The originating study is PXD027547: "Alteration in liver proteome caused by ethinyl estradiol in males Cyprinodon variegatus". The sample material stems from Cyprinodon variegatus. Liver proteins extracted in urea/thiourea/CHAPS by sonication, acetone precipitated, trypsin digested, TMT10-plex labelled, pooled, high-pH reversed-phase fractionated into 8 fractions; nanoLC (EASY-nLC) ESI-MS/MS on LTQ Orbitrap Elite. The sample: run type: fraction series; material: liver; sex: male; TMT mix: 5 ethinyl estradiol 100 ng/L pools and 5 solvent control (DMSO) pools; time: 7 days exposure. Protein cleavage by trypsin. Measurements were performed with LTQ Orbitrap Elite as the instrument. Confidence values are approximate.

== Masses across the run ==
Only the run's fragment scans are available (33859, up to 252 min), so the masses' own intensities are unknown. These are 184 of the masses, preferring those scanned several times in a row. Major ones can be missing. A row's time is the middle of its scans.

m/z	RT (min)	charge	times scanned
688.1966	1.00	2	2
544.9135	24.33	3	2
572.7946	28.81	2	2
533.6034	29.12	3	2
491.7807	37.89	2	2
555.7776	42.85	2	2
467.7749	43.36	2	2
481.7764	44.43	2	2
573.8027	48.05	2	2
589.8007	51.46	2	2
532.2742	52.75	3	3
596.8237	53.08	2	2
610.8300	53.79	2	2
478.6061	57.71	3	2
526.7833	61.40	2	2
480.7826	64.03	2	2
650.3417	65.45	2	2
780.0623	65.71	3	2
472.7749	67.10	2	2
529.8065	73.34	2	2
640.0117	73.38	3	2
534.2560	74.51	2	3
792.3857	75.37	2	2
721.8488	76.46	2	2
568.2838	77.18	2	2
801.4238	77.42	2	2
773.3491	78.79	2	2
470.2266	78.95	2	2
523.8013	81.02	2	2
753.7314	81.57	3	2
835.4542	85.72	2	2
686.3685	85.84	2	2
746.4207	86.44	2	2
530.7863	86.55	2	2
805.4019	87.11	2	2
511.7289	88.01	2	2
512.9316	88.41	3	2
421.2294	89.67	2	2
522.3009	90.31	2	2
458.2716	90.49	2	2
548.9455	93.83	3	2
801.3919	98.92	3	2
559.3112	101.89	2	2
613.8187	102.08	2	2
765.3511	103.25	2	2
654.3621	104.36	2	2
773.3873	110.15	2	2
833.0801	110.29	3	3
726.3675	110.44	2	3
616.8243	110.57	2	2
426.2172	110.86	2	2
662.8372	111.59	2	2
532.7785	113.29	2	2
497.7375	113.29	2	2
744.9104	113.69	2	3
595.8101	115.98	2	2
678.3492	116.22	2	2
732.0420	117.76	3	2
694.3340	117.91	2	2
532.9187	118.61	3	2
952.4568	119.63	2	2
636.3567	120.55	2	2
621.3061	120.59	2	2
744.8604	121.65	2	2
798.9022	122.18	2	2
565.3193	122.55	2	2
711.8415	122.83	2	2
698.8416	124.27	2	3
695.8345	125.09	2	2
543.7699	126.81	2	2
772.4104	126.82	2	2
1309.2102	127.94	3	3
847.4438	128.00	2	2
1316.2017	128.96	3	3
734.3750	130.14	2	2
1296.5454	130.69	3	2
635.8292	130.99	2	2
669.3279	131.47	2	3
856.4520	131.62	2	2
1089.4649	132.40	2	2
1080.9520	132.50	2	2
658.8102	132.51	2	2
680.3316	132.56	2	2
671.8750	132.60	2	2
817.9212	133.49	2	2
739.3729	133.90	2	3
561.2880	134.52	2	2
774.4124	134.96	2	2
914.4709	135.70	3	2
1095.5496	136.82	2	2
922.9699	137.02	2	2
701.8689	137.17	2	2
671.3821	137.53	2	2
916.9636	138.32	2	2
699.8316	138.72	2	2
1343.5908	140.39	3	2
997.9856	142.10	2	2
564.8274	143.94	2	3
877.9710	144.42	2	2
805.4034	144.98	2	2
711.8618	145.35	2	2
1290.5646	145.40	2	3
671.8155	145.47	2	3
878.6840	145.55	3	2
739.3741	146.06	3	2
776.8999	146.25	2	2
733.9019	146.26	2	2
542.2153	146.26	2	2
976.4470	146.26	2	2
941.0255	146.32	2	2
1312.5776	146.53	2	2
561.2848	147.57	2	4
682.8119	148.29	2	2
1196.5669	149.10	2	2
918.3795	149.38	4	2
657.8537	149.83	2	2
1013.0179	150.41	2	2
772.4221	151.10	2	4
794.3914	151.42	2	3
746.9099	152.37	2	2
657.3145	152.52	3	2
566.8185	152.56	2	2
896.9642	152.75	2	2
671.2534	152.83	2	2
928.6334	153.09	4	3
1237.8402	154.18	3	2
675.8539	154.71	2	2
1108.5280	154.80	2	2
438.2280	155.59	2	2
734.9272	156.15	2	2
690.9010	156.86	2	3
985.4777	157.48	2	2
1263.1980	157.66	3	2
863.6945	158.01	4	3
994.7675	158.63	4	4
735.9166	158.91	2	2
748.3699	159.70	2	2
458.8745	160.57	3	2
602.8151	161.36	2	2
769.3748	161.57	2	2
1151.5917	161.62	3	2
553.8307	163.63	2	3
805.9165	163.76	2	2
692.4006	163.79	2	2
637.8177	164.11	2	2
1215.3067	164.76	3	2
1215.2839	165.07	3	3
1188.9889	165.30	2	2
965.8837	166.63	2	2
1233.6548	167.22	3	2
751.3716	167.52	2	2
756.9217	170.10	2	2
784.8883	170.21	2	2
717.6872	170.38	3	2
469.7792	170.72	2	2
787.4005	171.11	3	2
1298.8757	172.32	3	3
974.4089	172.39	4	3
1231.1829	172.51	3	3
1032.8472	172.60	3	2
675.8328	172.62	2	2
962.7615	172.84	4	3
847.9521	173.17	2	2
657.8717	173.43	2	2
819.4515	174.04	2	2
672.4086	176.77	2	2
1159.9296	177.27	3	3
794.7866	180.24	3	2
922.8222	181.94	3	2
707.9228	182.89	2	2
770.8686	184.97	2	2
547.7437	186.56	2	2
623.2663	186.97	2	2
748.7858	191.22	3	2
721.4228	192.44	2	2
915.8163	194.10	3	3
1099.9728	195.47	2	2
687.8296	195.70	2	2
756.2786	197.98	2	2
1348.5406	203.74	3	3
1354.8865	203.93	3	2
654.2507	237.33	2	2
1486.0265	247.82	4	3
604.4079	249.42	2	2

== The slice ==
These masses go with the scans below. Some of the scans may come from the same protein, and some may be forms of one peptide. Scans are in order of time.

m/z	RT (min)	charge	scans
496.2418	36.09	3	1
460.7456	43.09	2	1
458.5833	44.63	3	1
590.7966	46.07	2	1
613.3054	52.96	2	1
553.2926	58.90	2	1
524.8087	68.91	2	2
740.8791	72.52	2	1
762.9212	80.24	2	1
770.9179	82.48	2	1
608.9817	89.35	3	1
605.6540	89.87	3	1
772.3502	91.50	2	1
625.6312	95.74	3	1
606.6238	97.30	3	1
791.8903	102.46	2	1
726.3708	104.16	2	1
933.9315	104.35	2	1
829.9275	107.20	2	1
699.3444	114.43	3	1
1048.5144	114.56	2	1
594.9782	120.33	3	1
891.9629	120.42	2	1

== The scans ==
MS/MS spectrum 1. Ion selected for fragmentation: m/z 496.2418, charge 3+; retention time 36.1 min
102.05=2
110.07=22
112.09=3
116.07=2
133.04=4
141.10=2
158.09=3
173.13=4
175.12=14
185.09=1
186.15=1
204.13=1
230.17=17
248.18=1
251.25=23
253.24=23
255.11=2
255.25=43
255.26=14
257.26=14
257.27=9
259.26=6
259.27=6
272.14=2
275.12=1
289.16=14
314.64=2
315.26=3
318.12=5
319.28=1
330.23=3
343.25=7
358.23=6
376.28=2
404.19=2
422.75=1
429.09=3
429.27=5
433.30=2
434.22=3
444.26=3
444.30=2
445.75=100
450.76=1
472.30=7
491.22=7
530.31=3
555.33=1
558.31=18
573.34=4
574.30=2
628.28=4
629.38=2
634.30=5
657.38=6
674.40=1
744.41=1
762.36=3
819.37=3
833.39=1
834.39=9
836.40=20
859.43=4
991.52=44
Fragment ions:
- y1, 175.12
- y2, 289.16
- y3, 404.19
- y4, 491.22
- y5, 628.28
- y5^2, 314.64
- b1, 343.25
- b2, 472.30
- b3, 573.34
- b5, 744.41
- b6, 859.43
- y1-17, 158.09
- y2-17, 272.14
- b3-18, 555.33
- a1, 315.26
- a2, 444.30
- Imm-E, 102.05
- Imm-H, 110.07
- Imm-R-17, 112.09
- cleaved tag, 230.17
Candidate: (tmt)-IETNGDHSDNR [almost certain]

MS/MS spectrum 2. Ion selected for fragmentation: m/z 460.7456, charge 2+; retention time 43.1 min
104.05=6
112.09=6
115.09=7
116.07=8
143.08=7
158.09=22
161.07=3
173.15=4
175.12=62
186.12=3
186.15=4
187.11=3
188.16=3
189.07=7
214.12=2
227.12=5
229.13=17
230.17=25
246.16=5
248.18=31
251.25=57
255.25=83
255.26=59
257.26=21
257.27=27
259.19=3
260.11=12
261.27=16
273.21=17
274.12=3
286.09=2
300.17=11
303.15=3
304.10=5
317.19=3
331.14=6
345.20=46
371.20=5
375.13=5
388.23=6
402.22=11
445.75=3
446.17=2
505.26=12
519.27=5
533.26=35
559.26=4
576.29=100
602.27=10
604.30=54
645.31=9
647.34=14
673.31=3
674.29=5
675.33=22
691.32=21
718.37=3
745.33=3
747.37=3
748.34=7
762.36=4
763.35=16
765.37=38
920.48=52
Fragment ions:
- y1, 175.12
- y2, 246.16
- y3, 317.19
- y4, 388.23
- y5, 519.27
- y6, 576.29
- b1, 345.20
- b2, 402.22
- b3, 533.26
- b4, 604.30
- b5, 675.33
- y1-17, 158.09
- y2-17, 229.13
- y3-17, 300.17
- y4-17, 371.20
- y6-17, 559.26
- a3, 505.26
- a5, 647.34
- parent, 920.48
- int. AA-28, 115.09
- int. AA, 143.08
- int. GM-28, 161.07
- int. GM, 189.07
- int. AAA, 214.12
- int. GMA, 260.11
- int. MAA, 274.12
- int. GMAA, 331.14
- Imm-M, 104.05
- Imm-R-17, 112.09
- cleaved tag, 230.17
Candidate: (tmt)-N(deam)GMAAAR [almost certain]

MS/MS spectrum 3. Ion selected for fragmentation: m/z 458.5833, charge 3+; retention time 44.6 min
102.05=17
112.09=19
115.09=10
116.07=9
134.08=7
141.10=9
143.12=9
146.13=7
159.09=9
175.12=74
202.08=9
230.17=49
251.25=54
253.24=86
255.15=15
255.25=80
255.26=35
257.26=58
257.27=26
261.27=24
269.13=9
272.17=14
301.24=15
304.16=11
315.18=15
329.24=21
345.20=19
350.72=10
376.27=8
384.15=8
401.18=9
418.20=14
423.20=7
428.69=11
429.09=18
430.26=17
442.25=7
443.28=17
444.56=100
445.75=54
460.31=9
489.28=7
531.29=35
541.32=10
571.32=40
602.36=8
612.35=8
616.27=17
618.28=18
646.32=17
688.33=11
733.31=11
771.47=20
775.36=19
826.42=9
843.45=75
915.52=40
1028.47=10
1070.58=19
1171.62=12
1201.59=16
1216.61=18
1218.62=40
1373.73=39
Fragment ions:
- y1, 175.12
- y2, 304.16
- y3, 418.20
- y4, 531.29
- y5, 646.32
- y6, 775.36
- b1, 329.24
- b2, 443.28
- b5, 843.45
- b7, 1070.58
- y3-17, 401.18
- y8-17, 1028.47
- b5-17, 826.42
- a1, 301.24
- parent, 1373.73
- Imm-E, 102.05
- Imm-R-17, 112.09
- cleaved tag, 230.17
Candidate: (tmt)-VNREDLNER [almost certain]

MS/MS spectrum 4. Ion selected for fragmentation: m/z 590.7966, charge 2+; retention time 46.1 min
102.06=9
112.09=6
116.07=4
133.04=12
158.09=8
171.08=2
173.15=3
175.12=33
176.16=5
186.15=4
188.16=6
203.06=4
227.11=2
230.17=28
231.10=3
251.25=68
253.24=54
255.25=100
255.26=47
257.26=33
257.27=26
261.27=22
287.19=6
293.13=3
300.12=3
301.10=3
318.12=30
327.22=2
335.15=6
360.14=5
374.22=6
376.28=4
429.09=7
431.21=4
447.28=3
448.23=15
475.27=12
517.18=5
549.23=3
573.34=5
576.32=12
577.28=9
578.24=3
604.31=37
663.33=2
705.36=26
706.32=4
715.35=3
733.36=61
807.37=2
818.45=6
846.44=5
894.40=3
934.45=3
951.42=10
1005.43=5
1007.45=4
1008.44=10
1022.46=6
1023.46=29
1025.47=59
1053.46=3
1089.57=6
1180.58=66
Fragment ions:
- y1, 175.12
- y2, 335.15
- y3, 448.23
- y4, 577.28
- y5, 706.32
- y6, 807.37
- y7, 894.40
- b1, 287.19
- b2, 374.22
- b3, 475.27
- b4, 604.31
- b5, 733.36
- b6, 846.44
- y1-17, 158.09
- y2-17, 318.12
- y3-17, 431.21
- b5-18, 715.35
- a3, 447.28
- a4, 576.32
- a5, 705.36
- a6, 818.45
- parent, 1180.58
- int. TEE, 360.14
- Imm-E, 102.06
- Imm-R-17, 112.09
- Imm-C(cam), 133.04
- cleaved tag, 230.17
Candidate: (tmt)-GSTEEIC(cam)R [almost certain]

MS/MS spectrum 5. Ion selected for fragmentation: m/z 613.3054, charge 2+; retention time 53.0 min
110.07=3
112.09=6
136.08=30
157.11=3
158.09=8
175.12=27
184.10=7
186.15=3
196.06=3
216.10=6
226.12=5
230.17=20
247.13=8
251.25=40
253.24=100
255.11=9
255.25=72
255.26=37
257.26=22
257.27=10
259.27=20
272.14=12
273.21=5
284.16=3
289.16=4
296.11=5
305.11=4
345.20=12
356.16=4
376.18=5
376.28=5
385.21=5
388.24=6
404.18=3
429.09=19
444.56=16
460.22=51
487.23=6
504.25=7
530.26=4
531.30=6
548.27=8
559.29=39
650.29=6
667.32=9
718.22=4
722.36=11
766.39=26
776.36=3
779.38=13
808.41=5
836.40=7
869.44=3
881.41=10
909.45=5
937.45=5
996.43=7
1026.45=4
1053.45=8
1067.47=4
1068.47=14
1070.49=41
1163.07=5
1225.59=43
Fragment ions:
- y1, 175.12
- y2, 289.16
- y5, 504.25
- y6, 667.32
- y7, 766.39
- y8, 881.41
- b1, 345.20
- b2, 460.22
- b3, 559.29
- b4, 722.36
- b5, 779.38
- b6, 836.40
- b7, 937.45
- y1-18, 157.11
- y1-17, 158.09
- y2-17, 272.14
- y5-17, 487.23
- y6-17, 650.29
- a3, 531.30
- a6, 808.41
- a7, 909.45
- int. GGT, 216.10
- Imm-R-17, 112.09
- Imm-Y, 136.08
- cleaved tag, 230.17
Candidate: (tmt)-DDVYGGTNR [almost certain]

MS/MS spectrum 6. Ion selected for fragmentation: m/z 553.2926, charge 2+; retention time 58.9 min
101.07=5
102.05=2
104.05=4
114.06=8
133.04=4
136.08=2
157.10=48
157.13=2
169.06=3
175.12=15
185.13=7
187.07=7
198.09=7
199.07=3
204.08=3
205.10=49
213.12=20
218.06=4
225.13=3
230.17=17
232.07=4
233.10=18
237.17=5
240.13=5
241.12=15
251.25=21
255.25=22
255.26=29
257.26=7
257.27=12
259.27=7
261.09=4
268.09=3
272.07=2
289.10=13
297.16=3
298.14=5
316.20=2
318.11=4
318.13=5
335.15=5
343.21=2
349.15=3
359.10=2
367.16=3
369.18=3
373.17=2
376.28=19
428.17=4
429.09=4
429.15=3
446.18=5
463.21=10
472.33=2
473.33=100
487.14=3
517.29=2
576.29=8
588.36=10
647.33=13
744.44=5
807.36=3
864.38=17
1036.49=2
Fragment ions:
- y1, 376.28
- y2, 473.33
- y3, 588.36
- y5, 744.44
- b2, 233.10
- a2, 205.10
- int. GVDP, 369.18
- Imm-E, 102.05
- Imm-M, 104.05
- cleaved tag, 230.17
Candidate: TMEGVDPK(tmt) [almost certain]

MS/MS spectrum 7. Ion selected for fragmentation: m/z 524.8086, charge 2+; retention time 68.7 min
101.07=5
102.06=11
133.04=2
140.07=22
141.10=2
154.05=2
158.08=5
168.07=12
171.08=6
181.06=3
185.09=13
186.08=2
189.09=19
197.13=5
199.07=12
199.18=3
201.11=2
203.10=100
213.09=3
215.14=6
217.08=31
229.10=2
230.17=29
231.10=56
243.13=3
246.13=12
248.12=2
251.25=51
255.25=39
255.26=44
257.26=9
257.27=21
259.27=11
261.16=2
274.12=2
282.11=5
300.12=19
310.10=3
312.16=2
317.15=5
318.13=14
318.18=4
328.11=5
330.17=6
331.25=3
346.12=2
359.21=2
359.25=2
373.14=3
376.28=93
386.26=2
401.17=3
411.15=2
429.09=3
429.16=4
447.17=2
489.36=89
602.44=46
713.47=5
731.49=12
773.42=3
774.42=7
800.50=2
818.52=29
Fragment ions:
- y1, 376.28
- y2, 489.36
- y3, 602.44
- y4, 731.49
- y5, 818.52
- b2, 231.10
- b3, 318.13
- b4, 447.17
- y1-17, 359.25
- y4-18, 713.47
- y5-18, 800.50
- b2-18, 213.09
- b3-18, 300.12
- b4-18, 429.16
- a2, 203.10
- int. ES-28, 189.09
- int. ES-18, 199.07
- int. EL-28, 215.14
- int. ES, 217.08
- int. EL, 243.13
- int. SEL-18, 312.16
- int. ESE-18, 328.11
- int. SEL, 330.17
- int. ESE, 346.12
- Imm-E, 102.06
- cleaved tag, 230.17
Candidate: TESELLK(tmt) [highly likely]; alternatively TESEILK(tmt) [less likely]
I/L variants: identical fragment masses.

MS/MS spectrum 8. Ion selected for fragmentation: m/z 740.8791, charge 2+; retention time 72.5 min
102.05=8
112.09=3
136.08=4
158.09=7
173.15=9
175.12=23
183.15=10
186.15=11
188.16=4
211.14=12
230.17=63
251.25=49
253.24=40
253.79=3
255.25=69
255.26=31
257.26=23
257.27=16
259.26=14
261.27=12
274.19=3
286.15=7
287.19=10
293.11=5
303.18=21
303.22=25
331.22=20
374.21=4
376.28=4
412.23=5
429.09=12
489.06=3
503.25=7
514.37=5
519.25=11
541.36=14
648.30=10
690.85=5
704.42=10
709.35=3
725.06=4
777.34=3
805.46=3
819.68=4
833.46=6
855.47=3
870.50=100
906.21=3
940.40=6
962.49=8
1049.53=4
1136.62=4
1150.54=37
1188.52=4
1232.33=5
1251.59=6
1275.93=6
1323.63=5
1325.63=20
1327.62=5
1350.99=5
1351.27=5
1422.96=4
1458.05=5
Fragment ions:
- y1, 175.12
- y2, 303.18
- y4, 519.25
- y5, 648.30
- y6, 777.34
- y7, 940.40
- y9, 1150.54
- b1, 331.22
- b3, 541.36
- b4, 704.42
- b5, 833.46
- b6, 962.49
- b7, 1049.53
- y1-17, 158.09
- y2-17, 286.15
- a1, 303.22
- int. PLY, 374.21
- int. PLYE, 503.25
- Imm-E, 102.05
- Imm-R-17, 112.09
- Imm-Y, 136.08
- cleaved tag, 230.17
Candidate: (tmt)-TPLYEESEQR [almost certain]

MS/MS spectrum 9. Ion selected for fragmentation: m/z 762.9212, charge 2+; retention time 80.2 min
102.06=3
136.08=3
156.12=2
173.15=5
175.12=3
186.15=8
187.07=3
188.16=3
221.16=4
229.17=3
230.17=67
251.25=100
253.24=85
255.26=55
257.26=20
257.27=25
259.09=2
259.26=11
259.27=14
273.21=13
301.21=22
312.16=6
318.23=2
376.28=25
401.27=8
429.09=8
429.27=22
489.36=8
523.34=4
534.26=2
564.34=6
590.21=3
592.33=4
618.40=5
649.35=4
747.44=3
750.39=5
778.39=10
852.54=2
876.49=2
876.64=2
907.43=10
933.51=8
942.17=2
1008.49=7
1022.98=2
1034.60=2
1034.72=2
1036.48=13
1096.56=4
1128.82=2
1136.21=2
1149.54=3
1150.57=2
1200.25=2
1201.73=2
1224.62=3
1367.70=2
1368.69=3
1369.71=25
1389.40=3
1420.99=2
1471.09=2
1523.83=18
Fragment ions:
- y1, 376.28
- y2, 489.36
- y3, 618.40
- y4, 747.44
- y5, 876.49
- y6, 933.51
- y7, 1096.56
- y8, 1224.62
- b1, 301.21
- b2, 429.27
- b3, 592.33
- b4, 649.35
- b5, 778.39
- b6, 907.43
- b7, 1036.48
- a1, 273.21
- a2, 401.27
- a3, 564.34
- a5, 750.39
- a7, 1008.49
- Imm-E, 102.06
- Imm-Y, 136.08
- cleaved tag, 230.17
Candidate: (tmt)-AQYGEEEIK(tmt) [almost certain]

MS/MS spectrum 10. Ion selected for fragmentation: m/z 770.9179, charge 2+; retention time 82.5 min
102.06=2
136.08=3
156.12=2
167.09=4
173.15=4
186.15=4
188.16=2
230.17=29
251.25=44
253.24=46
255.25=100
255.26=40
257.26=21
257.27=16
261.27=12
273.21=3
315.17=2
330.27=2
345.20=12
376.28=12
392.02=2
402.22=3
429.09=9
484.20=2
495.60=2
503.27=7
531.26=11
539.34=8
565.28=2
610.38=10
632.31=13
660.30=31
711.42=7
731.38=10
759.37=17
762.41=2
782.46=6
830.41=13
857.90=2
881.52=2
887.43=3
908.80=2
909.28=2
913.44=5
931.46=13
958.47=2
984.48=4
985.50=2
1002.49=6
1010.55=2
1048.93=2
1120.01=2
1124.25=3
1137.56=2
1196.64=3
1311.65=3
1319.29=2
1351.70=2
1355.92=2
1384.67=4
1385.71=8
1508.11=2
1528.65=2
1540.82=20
Fragment ions:
- y1, 376.28
- y2, 539.34
- y3, 610.38
- y4, 711.42
- y5, 782.46
- y6, 881.52
- y9, 1196.64
- b1, 345.20
- b2, 402.22
- b3, 531.26
- b4, 660.30
- b5, 759.37
- b6, 830.41
- b7, 931.46
- b8, 1002.49
- b7-18, 913.44
- b8-18, 984.48
- a3, 503.27
- a4, 632.31
- a5, 731.38
- parent, 1540.82
- Imm-E, 102.06
- Imm-Y, 136.08
- cleaved tag, 230.17
Candidate: (tmt)-DGEEVATAYK(tmt) [almost certain]

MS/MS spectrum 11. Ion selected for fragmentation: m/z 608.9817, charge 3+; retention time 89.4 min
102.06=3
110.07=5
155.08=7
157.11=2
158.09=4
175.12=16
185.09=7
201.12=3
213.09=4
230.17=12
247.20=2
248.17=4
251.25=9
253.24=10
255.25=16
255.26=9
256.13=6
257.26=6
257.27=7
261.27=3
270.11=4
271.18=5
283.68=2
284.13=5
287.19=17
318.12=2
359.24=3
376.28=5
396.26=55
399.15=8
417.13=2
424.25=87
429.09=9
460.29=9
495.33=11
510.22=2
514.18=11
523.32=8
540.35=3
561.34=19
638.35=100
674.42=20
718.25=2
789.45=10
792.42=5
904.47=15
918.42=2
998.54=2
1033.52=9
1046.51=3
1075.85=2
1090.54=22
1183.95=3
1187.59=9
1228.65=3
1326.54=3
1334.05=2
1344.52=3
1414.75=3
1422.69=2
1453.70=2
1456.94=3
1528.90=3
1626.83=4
Fragment ions:
- y1, 175.12
- y3, 359.24
- y4, 460.29
- y5, 561.34
- y6, 674.42
- y7, 789.45
- y8, 904.47
- y9, 1033.52
- y10, 1090.54
- y11, 1187.59
- b1, 287.19
- b2, 424.25
- b3, 523.32
- b4, 638.35
- b6, 792.42
- y1-18, 157.11
- y1-17, 158.09
- y2-17, 271.18
- a2, 396.26
- a3, 495.33
- int. PG, 155.08
- int. DP-28, 185.09
- int. DP, 213.09
- int. DPG, 270.11
- int. PGE, 284.13
- int. DPGE, 399.15
- int. GEDD, 417.13
- int. PGEDD, 514.18
- Imm-E, 102.06
- Imm-H, 110.07
- cleaved tag, 230.17
Candidate: (tmt)-GHVDPGEDDLTTALR [almost certain]

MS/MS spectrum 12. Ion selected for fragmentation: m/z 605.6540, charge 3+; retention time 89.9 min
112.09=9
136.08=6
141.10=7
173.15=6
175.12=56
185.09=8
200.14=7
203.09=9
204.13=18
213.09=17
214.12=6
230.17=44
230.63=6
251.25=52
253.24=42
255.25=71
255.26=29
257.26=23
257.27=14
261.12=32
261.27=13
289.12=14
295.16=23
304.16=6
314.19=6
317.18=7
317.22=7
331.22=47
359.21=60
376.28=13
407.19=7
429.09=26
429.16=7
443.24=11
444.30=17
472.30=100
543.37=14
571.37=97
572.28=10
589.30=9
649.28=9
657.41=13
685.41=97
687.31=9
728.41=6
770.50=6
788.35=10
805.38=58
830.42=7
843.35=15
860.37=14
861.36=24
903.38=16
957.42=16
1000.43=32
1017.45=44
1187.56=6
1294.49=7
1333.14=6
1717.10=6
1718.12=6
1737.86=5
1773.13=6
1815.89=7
Fragment ions:
- y1, 175.12
- y2, 331.22
- y3^2, 230.63
- y4, 589.30
- y4^2, 295.16
- y6, 805.38
- y8, 1017.45
- b1, 359.21
- b2, 472.30
- b3, 571.37
- b4, 685.41
- y2-17, 314.19
- y3-17, 443.24
- y4-17, 572.28
- y5-17, 687.31
- y6-17, 788.35
- y7-17, 903.38
- y8-17, 1000.43
- a2, 444.30
- a3, 543.37
- a4, 657.41
- int. PD-28, 185.09
- int. PD, 213.09
- int. VN, 214.12
- int. PDTD, 429.16
- Imm-R-17, 112.09
- cleaved tag, 230.17
Candidate: (tmt)-ELVNLPDTDEERR [almost certain]

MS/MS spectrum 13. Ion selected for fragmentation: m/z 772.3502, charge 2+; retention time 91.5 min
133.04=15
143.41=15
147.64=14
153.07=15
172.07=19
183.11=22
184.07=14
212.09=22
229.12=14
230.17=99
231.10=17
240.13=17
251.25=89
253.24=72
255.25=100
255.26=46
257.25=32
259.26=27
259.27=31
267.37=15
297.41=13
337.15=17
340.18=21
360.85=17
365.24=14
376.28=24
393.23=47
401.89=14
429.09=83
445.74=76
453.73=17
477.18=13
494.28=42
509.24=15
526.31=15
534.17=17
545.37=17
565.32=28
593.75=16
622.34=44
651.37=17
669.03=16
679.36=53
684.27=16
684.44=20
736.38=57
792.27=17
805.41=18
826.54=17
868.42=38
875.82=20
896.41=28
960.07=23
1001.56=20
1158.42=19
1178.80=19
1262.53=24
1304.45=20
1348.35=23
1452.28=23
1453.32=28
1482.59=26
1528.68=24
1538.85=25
Fragment ions:
- b1, 393.23
- b2, 494.28
- b3, 565.32
- b4, 622.34
- b5, 679.36
- b6, 736.38
- b7, 896.41
- y2-17, 229.12
- a1, 365.24
- a7, 868.42
- Imm-C(cam), 133.04
- cleaved tag, 230.17
Candidate: (tmt)-YTAGGGC(cam)TEDGNL [almost certain]

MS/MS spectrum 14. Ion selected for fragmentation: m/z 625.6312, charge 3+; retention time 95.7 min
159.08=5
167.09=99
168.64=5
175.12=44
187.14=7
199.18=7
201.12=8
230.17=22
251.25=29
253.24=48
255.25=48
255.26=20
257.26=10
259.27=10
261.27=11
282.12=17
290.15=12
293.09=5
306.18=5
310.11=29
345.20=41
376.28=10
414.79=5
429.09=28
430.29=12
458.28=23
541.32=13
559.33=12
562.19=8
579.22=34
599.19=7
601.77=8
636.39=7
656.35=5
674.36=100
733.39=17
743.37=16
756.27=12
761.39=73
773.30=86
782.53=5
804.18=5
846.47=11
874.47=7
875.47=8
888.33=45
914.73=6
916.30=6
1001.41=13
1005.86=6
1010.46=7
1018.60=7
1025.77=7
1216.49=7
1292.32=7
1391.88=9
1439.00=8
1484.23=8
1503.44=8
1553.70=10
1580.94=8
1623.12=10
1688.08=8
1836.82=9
Fragment ions:
- y1, 175.12
- y2, 290.15
- y4, 579.22
- y5, 773.30
- y6, 888.33
- y7, 1001.41
- b1, 345.20
- b2, 458.28
- b3, 559.33
- b4, 674.36
- b5, 761.39
- b6, 874.47
- y4-17, 562.19
- y5-17, 756.27
- b3-18, 541.32
- b4-18, 656.35
- b5-18, 743.37
- a2, 430.29
- a5, 733.39
- a6, 846.47
- int. SL, 201.12
- int. DH(cam)-28, 282.12
- int. DH(cam), 310.11
- int. DH(cam)C(cam)E, 599.19
- cleaved tag, 230.17
Candidate: (tmt)-DITDSLIDH(cam)C(cam)EDR [more likely than not]

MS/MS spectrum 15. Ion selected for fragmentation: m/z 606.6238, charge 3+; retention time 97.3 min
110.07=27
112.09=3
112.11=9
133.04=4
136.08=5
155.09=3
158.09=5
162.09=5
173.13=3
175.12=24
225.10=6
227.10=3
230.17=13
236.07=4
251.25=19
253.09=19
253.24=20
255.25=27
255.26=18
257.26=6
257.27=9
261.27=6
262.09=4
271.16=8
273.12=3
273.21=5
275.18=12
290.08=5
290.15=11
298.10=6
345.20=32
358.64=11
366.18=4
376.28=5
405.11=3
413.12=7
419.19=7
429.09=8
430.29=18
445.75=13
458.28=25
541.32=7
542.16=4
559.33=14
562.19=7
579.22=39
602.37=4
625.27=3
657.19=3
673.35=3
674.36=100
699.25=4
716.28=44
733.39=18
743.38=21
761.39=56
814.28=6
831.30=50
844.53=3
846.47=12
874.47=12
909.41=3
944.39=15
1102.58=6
Fragment ions:
- y1, 175.12
- y2, 290.15
- y3, 419.19
- y4, 579.22
- y5, 716.28
- y5^2, 358.64
- y6, 831.30
- y7, 944.39
- b1, 345.20
- b2, 458.28
- b3, 559.33
- b4, 674.36
- b5, 761.39
- b6, 874.47
- b8, 1102.58
- y1-17, 158.09
- y2-17, 273.12
- y4-17, 562.19
- y5-17, 699.25
- y6-17, 814.28
- b3-18, 541.32
- b5-18, 743.38
- a2, 430.29
- a5, 733.39
- a6, 846.47
- int. DH-28, 225.10
- int. DH, 253.09
- int. C(cam)E-28, 262.09
- int. C(cam)E, 290.08
- int. HC(cam), 298.10
- int. IDH, 366.18
- int. C(cam)ED, 405.11
- int. DHC(cam), 413.12
- int. DHC(cam)E, 542.16
- Imm-H, 110.07
- Imm-R-17, 112.09
- Imm-C(cam), 133.04
- cleaved tag, 230.17
Candidate: (tmt)-DITDSLIDHC(cam)EDR [almost certain]

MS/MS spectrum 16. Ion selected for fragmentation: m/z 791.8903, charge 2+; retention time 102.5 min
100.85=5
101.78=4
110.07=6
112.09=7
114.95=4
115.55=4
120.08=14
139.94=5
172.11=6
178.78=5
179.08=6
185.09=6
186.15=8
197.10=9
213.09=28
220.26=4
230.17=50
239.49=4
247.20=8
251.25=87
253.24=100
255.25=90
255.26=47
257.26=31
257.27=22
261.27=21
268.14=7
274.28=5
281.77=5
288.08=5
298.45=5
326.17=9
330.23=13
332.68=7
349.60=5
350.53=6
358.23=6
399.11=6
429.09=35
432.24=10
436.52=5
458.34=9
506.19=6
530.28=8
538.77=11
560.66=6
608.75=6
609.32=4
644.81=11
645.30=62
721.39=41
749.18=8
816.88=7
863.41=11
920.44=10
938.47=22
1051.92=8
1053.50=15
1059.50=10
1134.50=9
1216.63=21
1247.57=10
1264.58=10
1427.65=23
Fragment ions:
- y8, 938.47
- y9, 1053.50
- b1, 358.23
- b3, 530.28
- b4, 645.30
- b6, 863.41
- b7, 920.44
- b8^2, 538.77
- b10^2, 644.81
- b8-17, 1059.50
- a1, 330.23
- Imm-R-17, 112.09
- Imm-F, 120.08
- cleaved tag, 230.17
Candidate: (tmt)-QGDDFAGRPDLY [almost certain]

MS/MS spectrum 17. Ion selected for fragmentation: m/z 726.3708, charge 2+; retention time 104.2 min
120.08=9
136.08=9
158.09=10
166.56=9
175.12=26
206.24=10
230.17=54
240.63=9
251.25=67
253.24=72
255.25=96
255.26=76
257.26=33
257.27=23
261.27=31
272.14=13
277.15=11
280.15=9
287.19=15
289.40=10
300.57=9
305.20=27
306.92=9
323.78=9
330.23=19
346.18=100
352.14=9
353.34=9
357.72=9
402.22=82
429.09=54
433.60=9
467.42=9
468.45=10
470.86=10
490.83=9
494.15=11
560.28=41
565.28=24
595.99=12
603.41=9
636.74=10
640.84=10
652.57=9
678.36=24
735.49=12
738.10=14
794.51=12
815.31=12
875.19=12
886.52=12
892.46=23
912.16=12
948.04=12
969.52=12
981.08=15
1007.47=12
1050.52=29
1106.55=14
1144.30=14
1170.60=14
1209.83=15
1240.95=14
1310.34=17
Fragment ions:
- y1, 175.12
- y3, 346.18
- y5, 560.28
- y9, 1050.52
- b1, 287.19
- b2, 402.22
- b3, 565.28
- b4, 678.36
- b6, 892.46
- b8, 1106.55
- y1-17, 158.09
- y2-17, 272.14
- Imm-Y, 136.08
- cleaved tag, 230.17
Candidate: (tmt)-GN(deam)YLVDVDGNR [almost certain]

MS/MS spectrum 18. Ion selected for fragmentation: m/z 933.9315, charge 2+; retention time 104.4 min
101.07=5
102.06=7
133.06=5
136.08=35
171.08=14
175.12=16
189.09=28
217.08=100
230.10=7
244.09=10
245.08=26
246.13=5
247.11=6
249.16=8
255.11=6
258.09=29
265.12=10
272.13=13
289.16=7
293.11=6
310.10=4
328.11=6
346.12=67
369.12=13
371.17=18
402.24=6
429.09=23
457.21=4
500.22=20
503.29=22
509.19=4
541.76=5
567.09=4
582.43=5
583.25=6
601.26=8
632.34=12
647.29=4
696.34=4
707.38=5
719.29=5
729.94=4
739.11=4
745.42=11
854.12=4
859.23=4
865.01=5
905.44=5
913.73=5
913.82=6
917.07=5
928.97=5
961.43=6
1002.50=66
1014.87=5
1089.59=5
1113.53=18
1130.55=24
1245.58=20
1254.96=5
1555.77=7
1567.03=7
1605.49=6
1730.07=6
Fragment ions:
- y1, 175.12
- y2, 289.16
- y3, 402.24
- y4, 503.29
- y5, 632.34
- y6, 745.42
- y7, 905.44
- y8, 1002.50
- y9, 1130.55
- y10, 1245.58
- b2, 217.08
- b3, 346.12
- b4, 509.19
- y2-17, 272.13
- y9-17, 1113.53
- b3-18, 328.11
- b6-18, 719.29
- a2, 189.09
- int. PC(cam)-28, 230.10
- int. DQ, 244.09
- int. DE, 245.08
- int. PC(cam), 258.09
- int. EY-28, 265.12
- int. EY, 293.11
- int. PC(cam)I, 371.17
- int. PC(cam)IE, 500.22
- int. PC(cam)IET, 601.26
- Imm-Q, 101.07
- Imm-E, 102.06
- Imm-Y, 136.08
Candidate: TDEYLDQPC(cam)IETINR [almost certain]

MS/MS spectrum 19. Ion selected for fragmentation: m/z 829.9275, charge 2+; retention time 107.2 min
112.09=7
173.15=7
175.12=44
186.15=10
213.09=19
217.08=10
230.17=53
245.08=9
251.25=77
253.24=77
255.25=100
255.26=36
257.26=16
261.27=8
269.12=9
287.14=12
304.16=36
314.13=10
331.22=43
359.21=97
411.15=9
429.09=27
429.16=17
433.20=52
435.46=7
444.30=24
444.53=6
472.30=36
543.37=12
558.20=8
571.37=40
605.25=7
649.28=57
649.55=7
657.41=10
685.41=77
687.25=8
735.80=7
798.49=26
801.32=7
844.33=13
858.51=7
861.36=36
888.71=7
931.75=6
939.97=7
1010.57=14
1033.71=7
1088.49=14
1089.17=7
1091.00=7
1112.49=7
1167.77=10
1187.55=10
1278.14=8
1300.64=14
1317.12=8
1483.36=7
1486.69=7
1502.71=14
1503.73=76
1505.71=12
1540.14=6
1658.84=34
Relative to scan 12, the neutral mass is about 156.10 Da lighter. The peaks in common include that scan's b1, b2, b3, b4 and y1. Moved by the same mass: that scan's y4 to 433.20 (y3 here), y6 to 649.28 (y5 here), y8 to 861.36 (y7 here).
Fragment ions:
- y1, 175.12
- y2, 304.16
- y3, 433.20
- y5, 649.28
- y7, 861.36
- y9, 1088.49
- y10, 1187.55
- y11, 1300.64
- b1, 359.21
- b2, 472.30
- b3, 571.37
- b4, 685.41
- b5, 798.49
- b7, 1010.57
- y2-17, 287.14
- y7-17, 844.33
- a1, 331.22
- a2, 444.30
- a3, 543.37
- a4, 657.41
- parent, 1658.84
- int. PD, 213.09
- int. DT, 217.08
- int. DE, 245.08
- int. PDT, 314.13
- int. PDTD, 429.16
- int. PDTDE, 558.20
- int. PDTDEE, 687.25
- Imm-R-17, 112.09
- cleaved tag, 230.17
Candidate: (tmt)-ELVNLPDTDEER [almost certain]

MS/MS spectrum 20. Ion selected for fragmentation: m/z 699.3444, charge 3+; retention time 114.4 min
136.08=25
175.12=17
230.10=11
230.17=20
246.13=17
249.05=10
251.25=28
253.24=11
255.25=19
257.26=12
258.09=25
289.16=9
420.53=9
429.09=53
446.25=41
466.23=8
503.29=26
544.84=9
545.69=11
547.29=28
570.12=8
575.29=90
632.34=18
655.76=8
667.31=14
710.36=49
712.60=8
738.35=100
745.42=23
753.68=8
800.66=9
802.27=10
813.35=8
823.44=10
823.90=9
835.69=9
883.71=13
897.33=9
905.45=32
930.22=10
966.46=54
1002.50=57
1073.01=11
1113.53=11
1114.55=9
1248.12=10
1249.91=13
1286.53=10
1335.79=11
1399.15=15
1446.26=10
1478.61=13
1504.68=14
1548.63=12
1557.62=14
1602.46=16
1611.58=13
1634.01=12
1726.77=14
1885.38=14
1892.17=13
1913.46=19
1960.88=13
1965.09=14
Compared with scan 18, the neutral mass is about 229.16 Da heavier. Shared peaks include that scan's y1, y2, y4, y5, y6, y7 and y8. Moved by the same mass: that scan's b2 to 446.25, b3 to 575.29, b4 to 738.35.
Fragment ions:
- y1, 175.12
- y2, 289.16
- y4, 503.29
- y5, 632.34
- y6, 745.42
- y7, 905.45
- y8, 1002.50
- b2, 446.25
- b3, 575.29
- b4, 738.35
- b6, 966.46
- y9-17, 1113.53
- a3, 547.29
- a4, 710.36
- int. PC(cam)-28, 230.10
- int. PC(cam), 258.09
- Imm-Y, 136.08
- cleaved tag, 230.17
Candidate: (tmt)-TDEYLDQPC(cam)IETINR [almost certain]

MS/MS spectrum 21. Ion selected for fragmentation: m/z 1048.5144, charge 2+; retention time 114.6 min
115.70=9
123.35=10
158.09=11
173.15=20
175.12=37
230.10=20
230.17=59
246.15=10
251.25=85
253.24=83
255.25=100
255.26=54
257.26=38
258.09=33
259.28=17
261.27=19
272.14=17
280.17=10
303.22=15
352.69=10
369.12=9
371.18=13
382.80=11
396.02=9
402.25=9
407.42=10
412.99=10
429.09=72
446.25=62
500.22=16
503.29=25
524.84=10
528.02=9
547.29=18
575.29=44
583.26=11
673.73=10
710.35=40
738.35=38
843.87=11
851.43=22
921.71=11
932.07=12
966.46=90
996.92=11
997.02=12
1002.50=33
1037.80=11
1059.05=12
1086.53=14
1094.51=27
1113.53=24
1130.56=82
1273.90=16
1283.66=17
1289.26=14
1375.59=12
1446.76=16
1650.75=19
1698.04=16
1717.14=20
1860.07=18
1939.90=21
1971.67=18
Same neutral mass as scan 20, at another charge and at about the same time. Recurring here: that scan's b2, b3, b4, b6, y1, y4 and y8.
Fragment ions:
- y1, 175.12
- y3, 402.25
- y4, 503.29
- y8, 1002.50
- y9, 1130.56
- b2, 446.25
- b3, 575.29
- b4, 738.35
- b5, 851.43
- b6, 966.46
- b7, 1094.51
- y1-17, 158.09
- y2-17, 272.14
- y9-17, 1113.53
- a1, 303.22
- a3, 547.29
- a4, 710.35
- int. PC(cam)I, 371.18
- int. PC(cam)IE, 500.22
- cleaved tag, 230.17
Candidate: (tmt)-TDEYLDQPC(cam)IETINR [almost certain]

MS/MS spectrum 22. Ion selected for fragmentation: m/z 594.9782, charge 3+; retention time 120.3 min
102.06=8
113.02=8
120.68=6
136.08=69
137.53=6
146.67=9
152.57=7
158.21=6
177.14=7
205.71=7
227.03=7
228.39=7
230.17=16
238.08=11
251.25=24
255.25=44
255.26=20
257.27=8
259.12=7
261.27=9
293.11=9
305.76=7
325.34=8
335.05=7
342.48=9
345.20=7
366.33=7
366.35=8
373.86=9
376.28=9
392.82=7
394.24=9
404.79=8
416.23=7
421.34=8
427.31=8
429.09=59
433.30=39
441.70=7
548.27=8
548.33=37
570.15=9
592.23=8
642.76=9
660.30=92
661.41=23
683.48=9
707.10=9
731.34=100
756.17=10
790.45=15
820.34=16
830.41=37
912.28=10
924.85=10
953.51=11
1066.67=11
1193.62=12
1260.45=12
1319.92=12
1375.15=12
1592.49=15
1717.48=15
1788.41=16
Fragment ions:
- y1, 376.28
- y2, 433.30
- y3, 548.33
- y4, 661.41
- y5, 790.45
- y6, 953.51
- b1, 345.20
- b2, 416.23
- b4, 660.30
- b5, 731.34
- b6, 830.41
- int. YE, 293.11
- Imm-E, 102.06
- Imm-Y, 136.08
- cleaved tag, 230.17
Candidate: (tmt)-DAEDAVYELDGK(tmt) [almost certain]

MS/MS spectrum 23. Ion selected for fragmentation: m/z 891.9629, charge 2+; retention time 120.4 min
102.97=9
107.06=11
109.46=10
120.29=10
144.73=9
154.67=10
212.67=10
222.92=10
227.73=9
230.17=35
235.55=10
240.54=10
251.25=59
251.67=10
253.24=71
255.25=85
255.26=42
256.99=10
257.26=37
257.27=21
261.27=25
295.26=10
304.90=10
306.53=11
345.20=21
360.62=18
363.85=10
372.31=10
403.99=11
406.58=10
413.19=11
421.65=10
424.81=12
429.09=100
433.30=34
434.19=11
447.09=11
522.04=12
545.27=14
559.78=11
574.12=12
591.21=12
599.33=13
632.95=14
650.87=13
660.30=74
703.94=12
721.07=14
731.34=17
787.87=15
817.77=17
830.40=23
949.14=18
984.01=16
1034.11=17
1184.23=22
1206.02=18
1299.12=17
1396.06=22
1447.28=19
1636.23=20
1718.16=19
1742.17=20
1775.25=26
Same neutral mass as scan 22, in a different charge state and at about the same time. The peaks in common include that scan's b1, b4, b5, b6 and y2.
Fragment ions:
- y2, 433.30
- b1, 345.20
- b3, 545.27
- b4, 660.30
- b5, 731.34
- b6, 830.40
- cleaved tag, 230.17
Candidate: (tmt)-DAEDAVYELDGK(tmt) [highly likely]

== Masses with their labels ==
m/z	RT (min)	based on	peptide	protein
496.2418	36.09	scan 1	(tmt)-IETNGDHSDNR	Apolipoprotein Bb, tandem duplicate 2 (A0A3Q2C8H7)
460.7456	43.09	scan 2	(tmt)-N(deam)GMAAAR	Cystathionine gamma-lyase (A0A3Q2CUV2)
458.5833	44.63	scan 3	(tmt)-VNREDLNER	Cystathionine gamma-lyase (A0A3Q2CUV2)
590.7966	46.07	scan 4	(tmt)-GSTEEIC(cam)R	EIF3C
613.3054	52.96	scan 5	(tmt)-DDVYGGTNR	Cystathionine gamma-lyase (A0A3Q2CUV2)
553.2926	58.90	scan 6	TMEGVDPK(tmt)	Rab GDP dissociation inhibitor (A0A3Q2CAZ5)
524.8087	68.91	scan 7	TESELLK(tmt)	Apolipoprotein Bb, tandem duplicate 2 (A0A3Q2C8H7)
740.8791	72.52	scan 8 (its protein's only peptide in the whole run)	(tmt)-TPLYEESEQR	Solute carrier family 25 member 46 (A0A3Q2EJP7) (rests on one peptide)
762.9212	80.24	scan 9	(tmt)-AQYGEEEIK(tmt)	Apolipoprotein Bb, tandem duplicate 2 (A0A3Q2C8H7)
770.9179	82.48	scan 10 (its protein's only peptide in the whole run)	(tmt)-DGEEVATAYK(tmt)	Arylsulfatase B (A0A3Q2CYZ2) (rests on one peptide)
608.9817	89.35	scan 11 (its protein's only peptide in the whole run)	(tmt)-GHVDPGEDDLTTALR	Bis(5'-nucleosyl)-tetraphosphatase [asymmetrical] (A0A3Q2G0R0) (rests on one peptide)
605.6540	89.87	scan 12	(tmt)-ELVNLPDTDEERR	Apolipoprotein Bb, tandem duplicate 2 (A0A3Q2C8H7)
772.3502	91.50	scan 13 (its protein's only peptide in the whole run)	(tmt)-YTAGGGC(cam)TEDGNL	Adiponectin receptor 2 (A0A3Q2DMW5) (rests on one peptide)
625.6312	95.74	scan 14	(tmt)-DITDSLIDH(cam)C(cam)EDR (uncertain)	Cytochrome P450 1A (A0A3Q2CQH2), if the peptide is right
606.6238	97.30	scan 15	(tmt)-DITDSLIDHC(cam)EDR	Cytochrome P450 1A (A0A3Q2CQH2)
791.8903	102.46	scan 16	(tmt)-QGDDFAGRPDLY	Cytochrome P450 1A (A0A3Q2CQH2)
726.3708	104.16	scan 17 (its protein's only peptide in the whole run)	(tmt)-GN(deam)YLVDVDGNR	Uncharacterized protein (A0A3Q2CRS0) (rests on one peptide)
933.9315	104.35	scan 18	TDEYLDQPC(cam)IETINR	Rab GDP dissociation inhibitor (A0A3Q2CAZ5)
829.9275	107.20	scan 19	(tmt)-ELVNLPDTDEER	Apolipoprotein Bb, tandem duplicate 2 (A0A3Q2C8H7)
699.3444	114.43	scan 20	(tmt)-TDEYLDQPC(cam)IETINR	Rab GDP dissociation inhibitor (A0A3Q2CAZ5)
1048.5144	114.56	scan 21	(tmt)-TDEYLDQPC(cam)IETINR	Rab GDP dissociation inhibitor (A0A3Q2CAZ5)
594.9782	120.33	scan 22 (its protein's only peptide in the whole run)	(tmt)-DAEDAVYELDGK(tmt)	Serine/arginine-rich splicing factor 5 (A0A3Q2D7B0) (rests on one peptide)
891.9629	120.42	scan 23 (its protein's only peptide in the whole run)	(tmt)-DAEDAVYELDGK(tmt)	Serine/arginine-rich splicing factor 5 (A0A3Q2D7B0) (rests on one peptide)

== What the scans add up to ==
- Scans 1, 7, 9, 12 and 19: 5 peptides of Apolipoprotein Bb, tandem duplicate 2 (A0A3Q2C8H7). These scans cover residues 309-321, 1543-1553, 1715-1723 and 2765-2771 of its 3721 residues.
- Scans 2, 3 and 5: 3 peptides of Cystathionine gamma-lyase (A0A3Q2CUV2). These scans cover residues 116-124, 233-241 and 278-284 of its 408 residues.
- Scans 6, 18, 20 and 21: 2 peptides of Rab GDP dissociation inhibitor (A0A3Q2CAZ5). These scans cover residues 157-164 and 194-208 of its 263 residues.
- Scans 15 and 16: 2 peptides of Cytochrome P450 1A (A0A3Q2CQH2). These scans cover residues 104-115 and 285-297 of its 521 residues. Scan 14 may belong here too.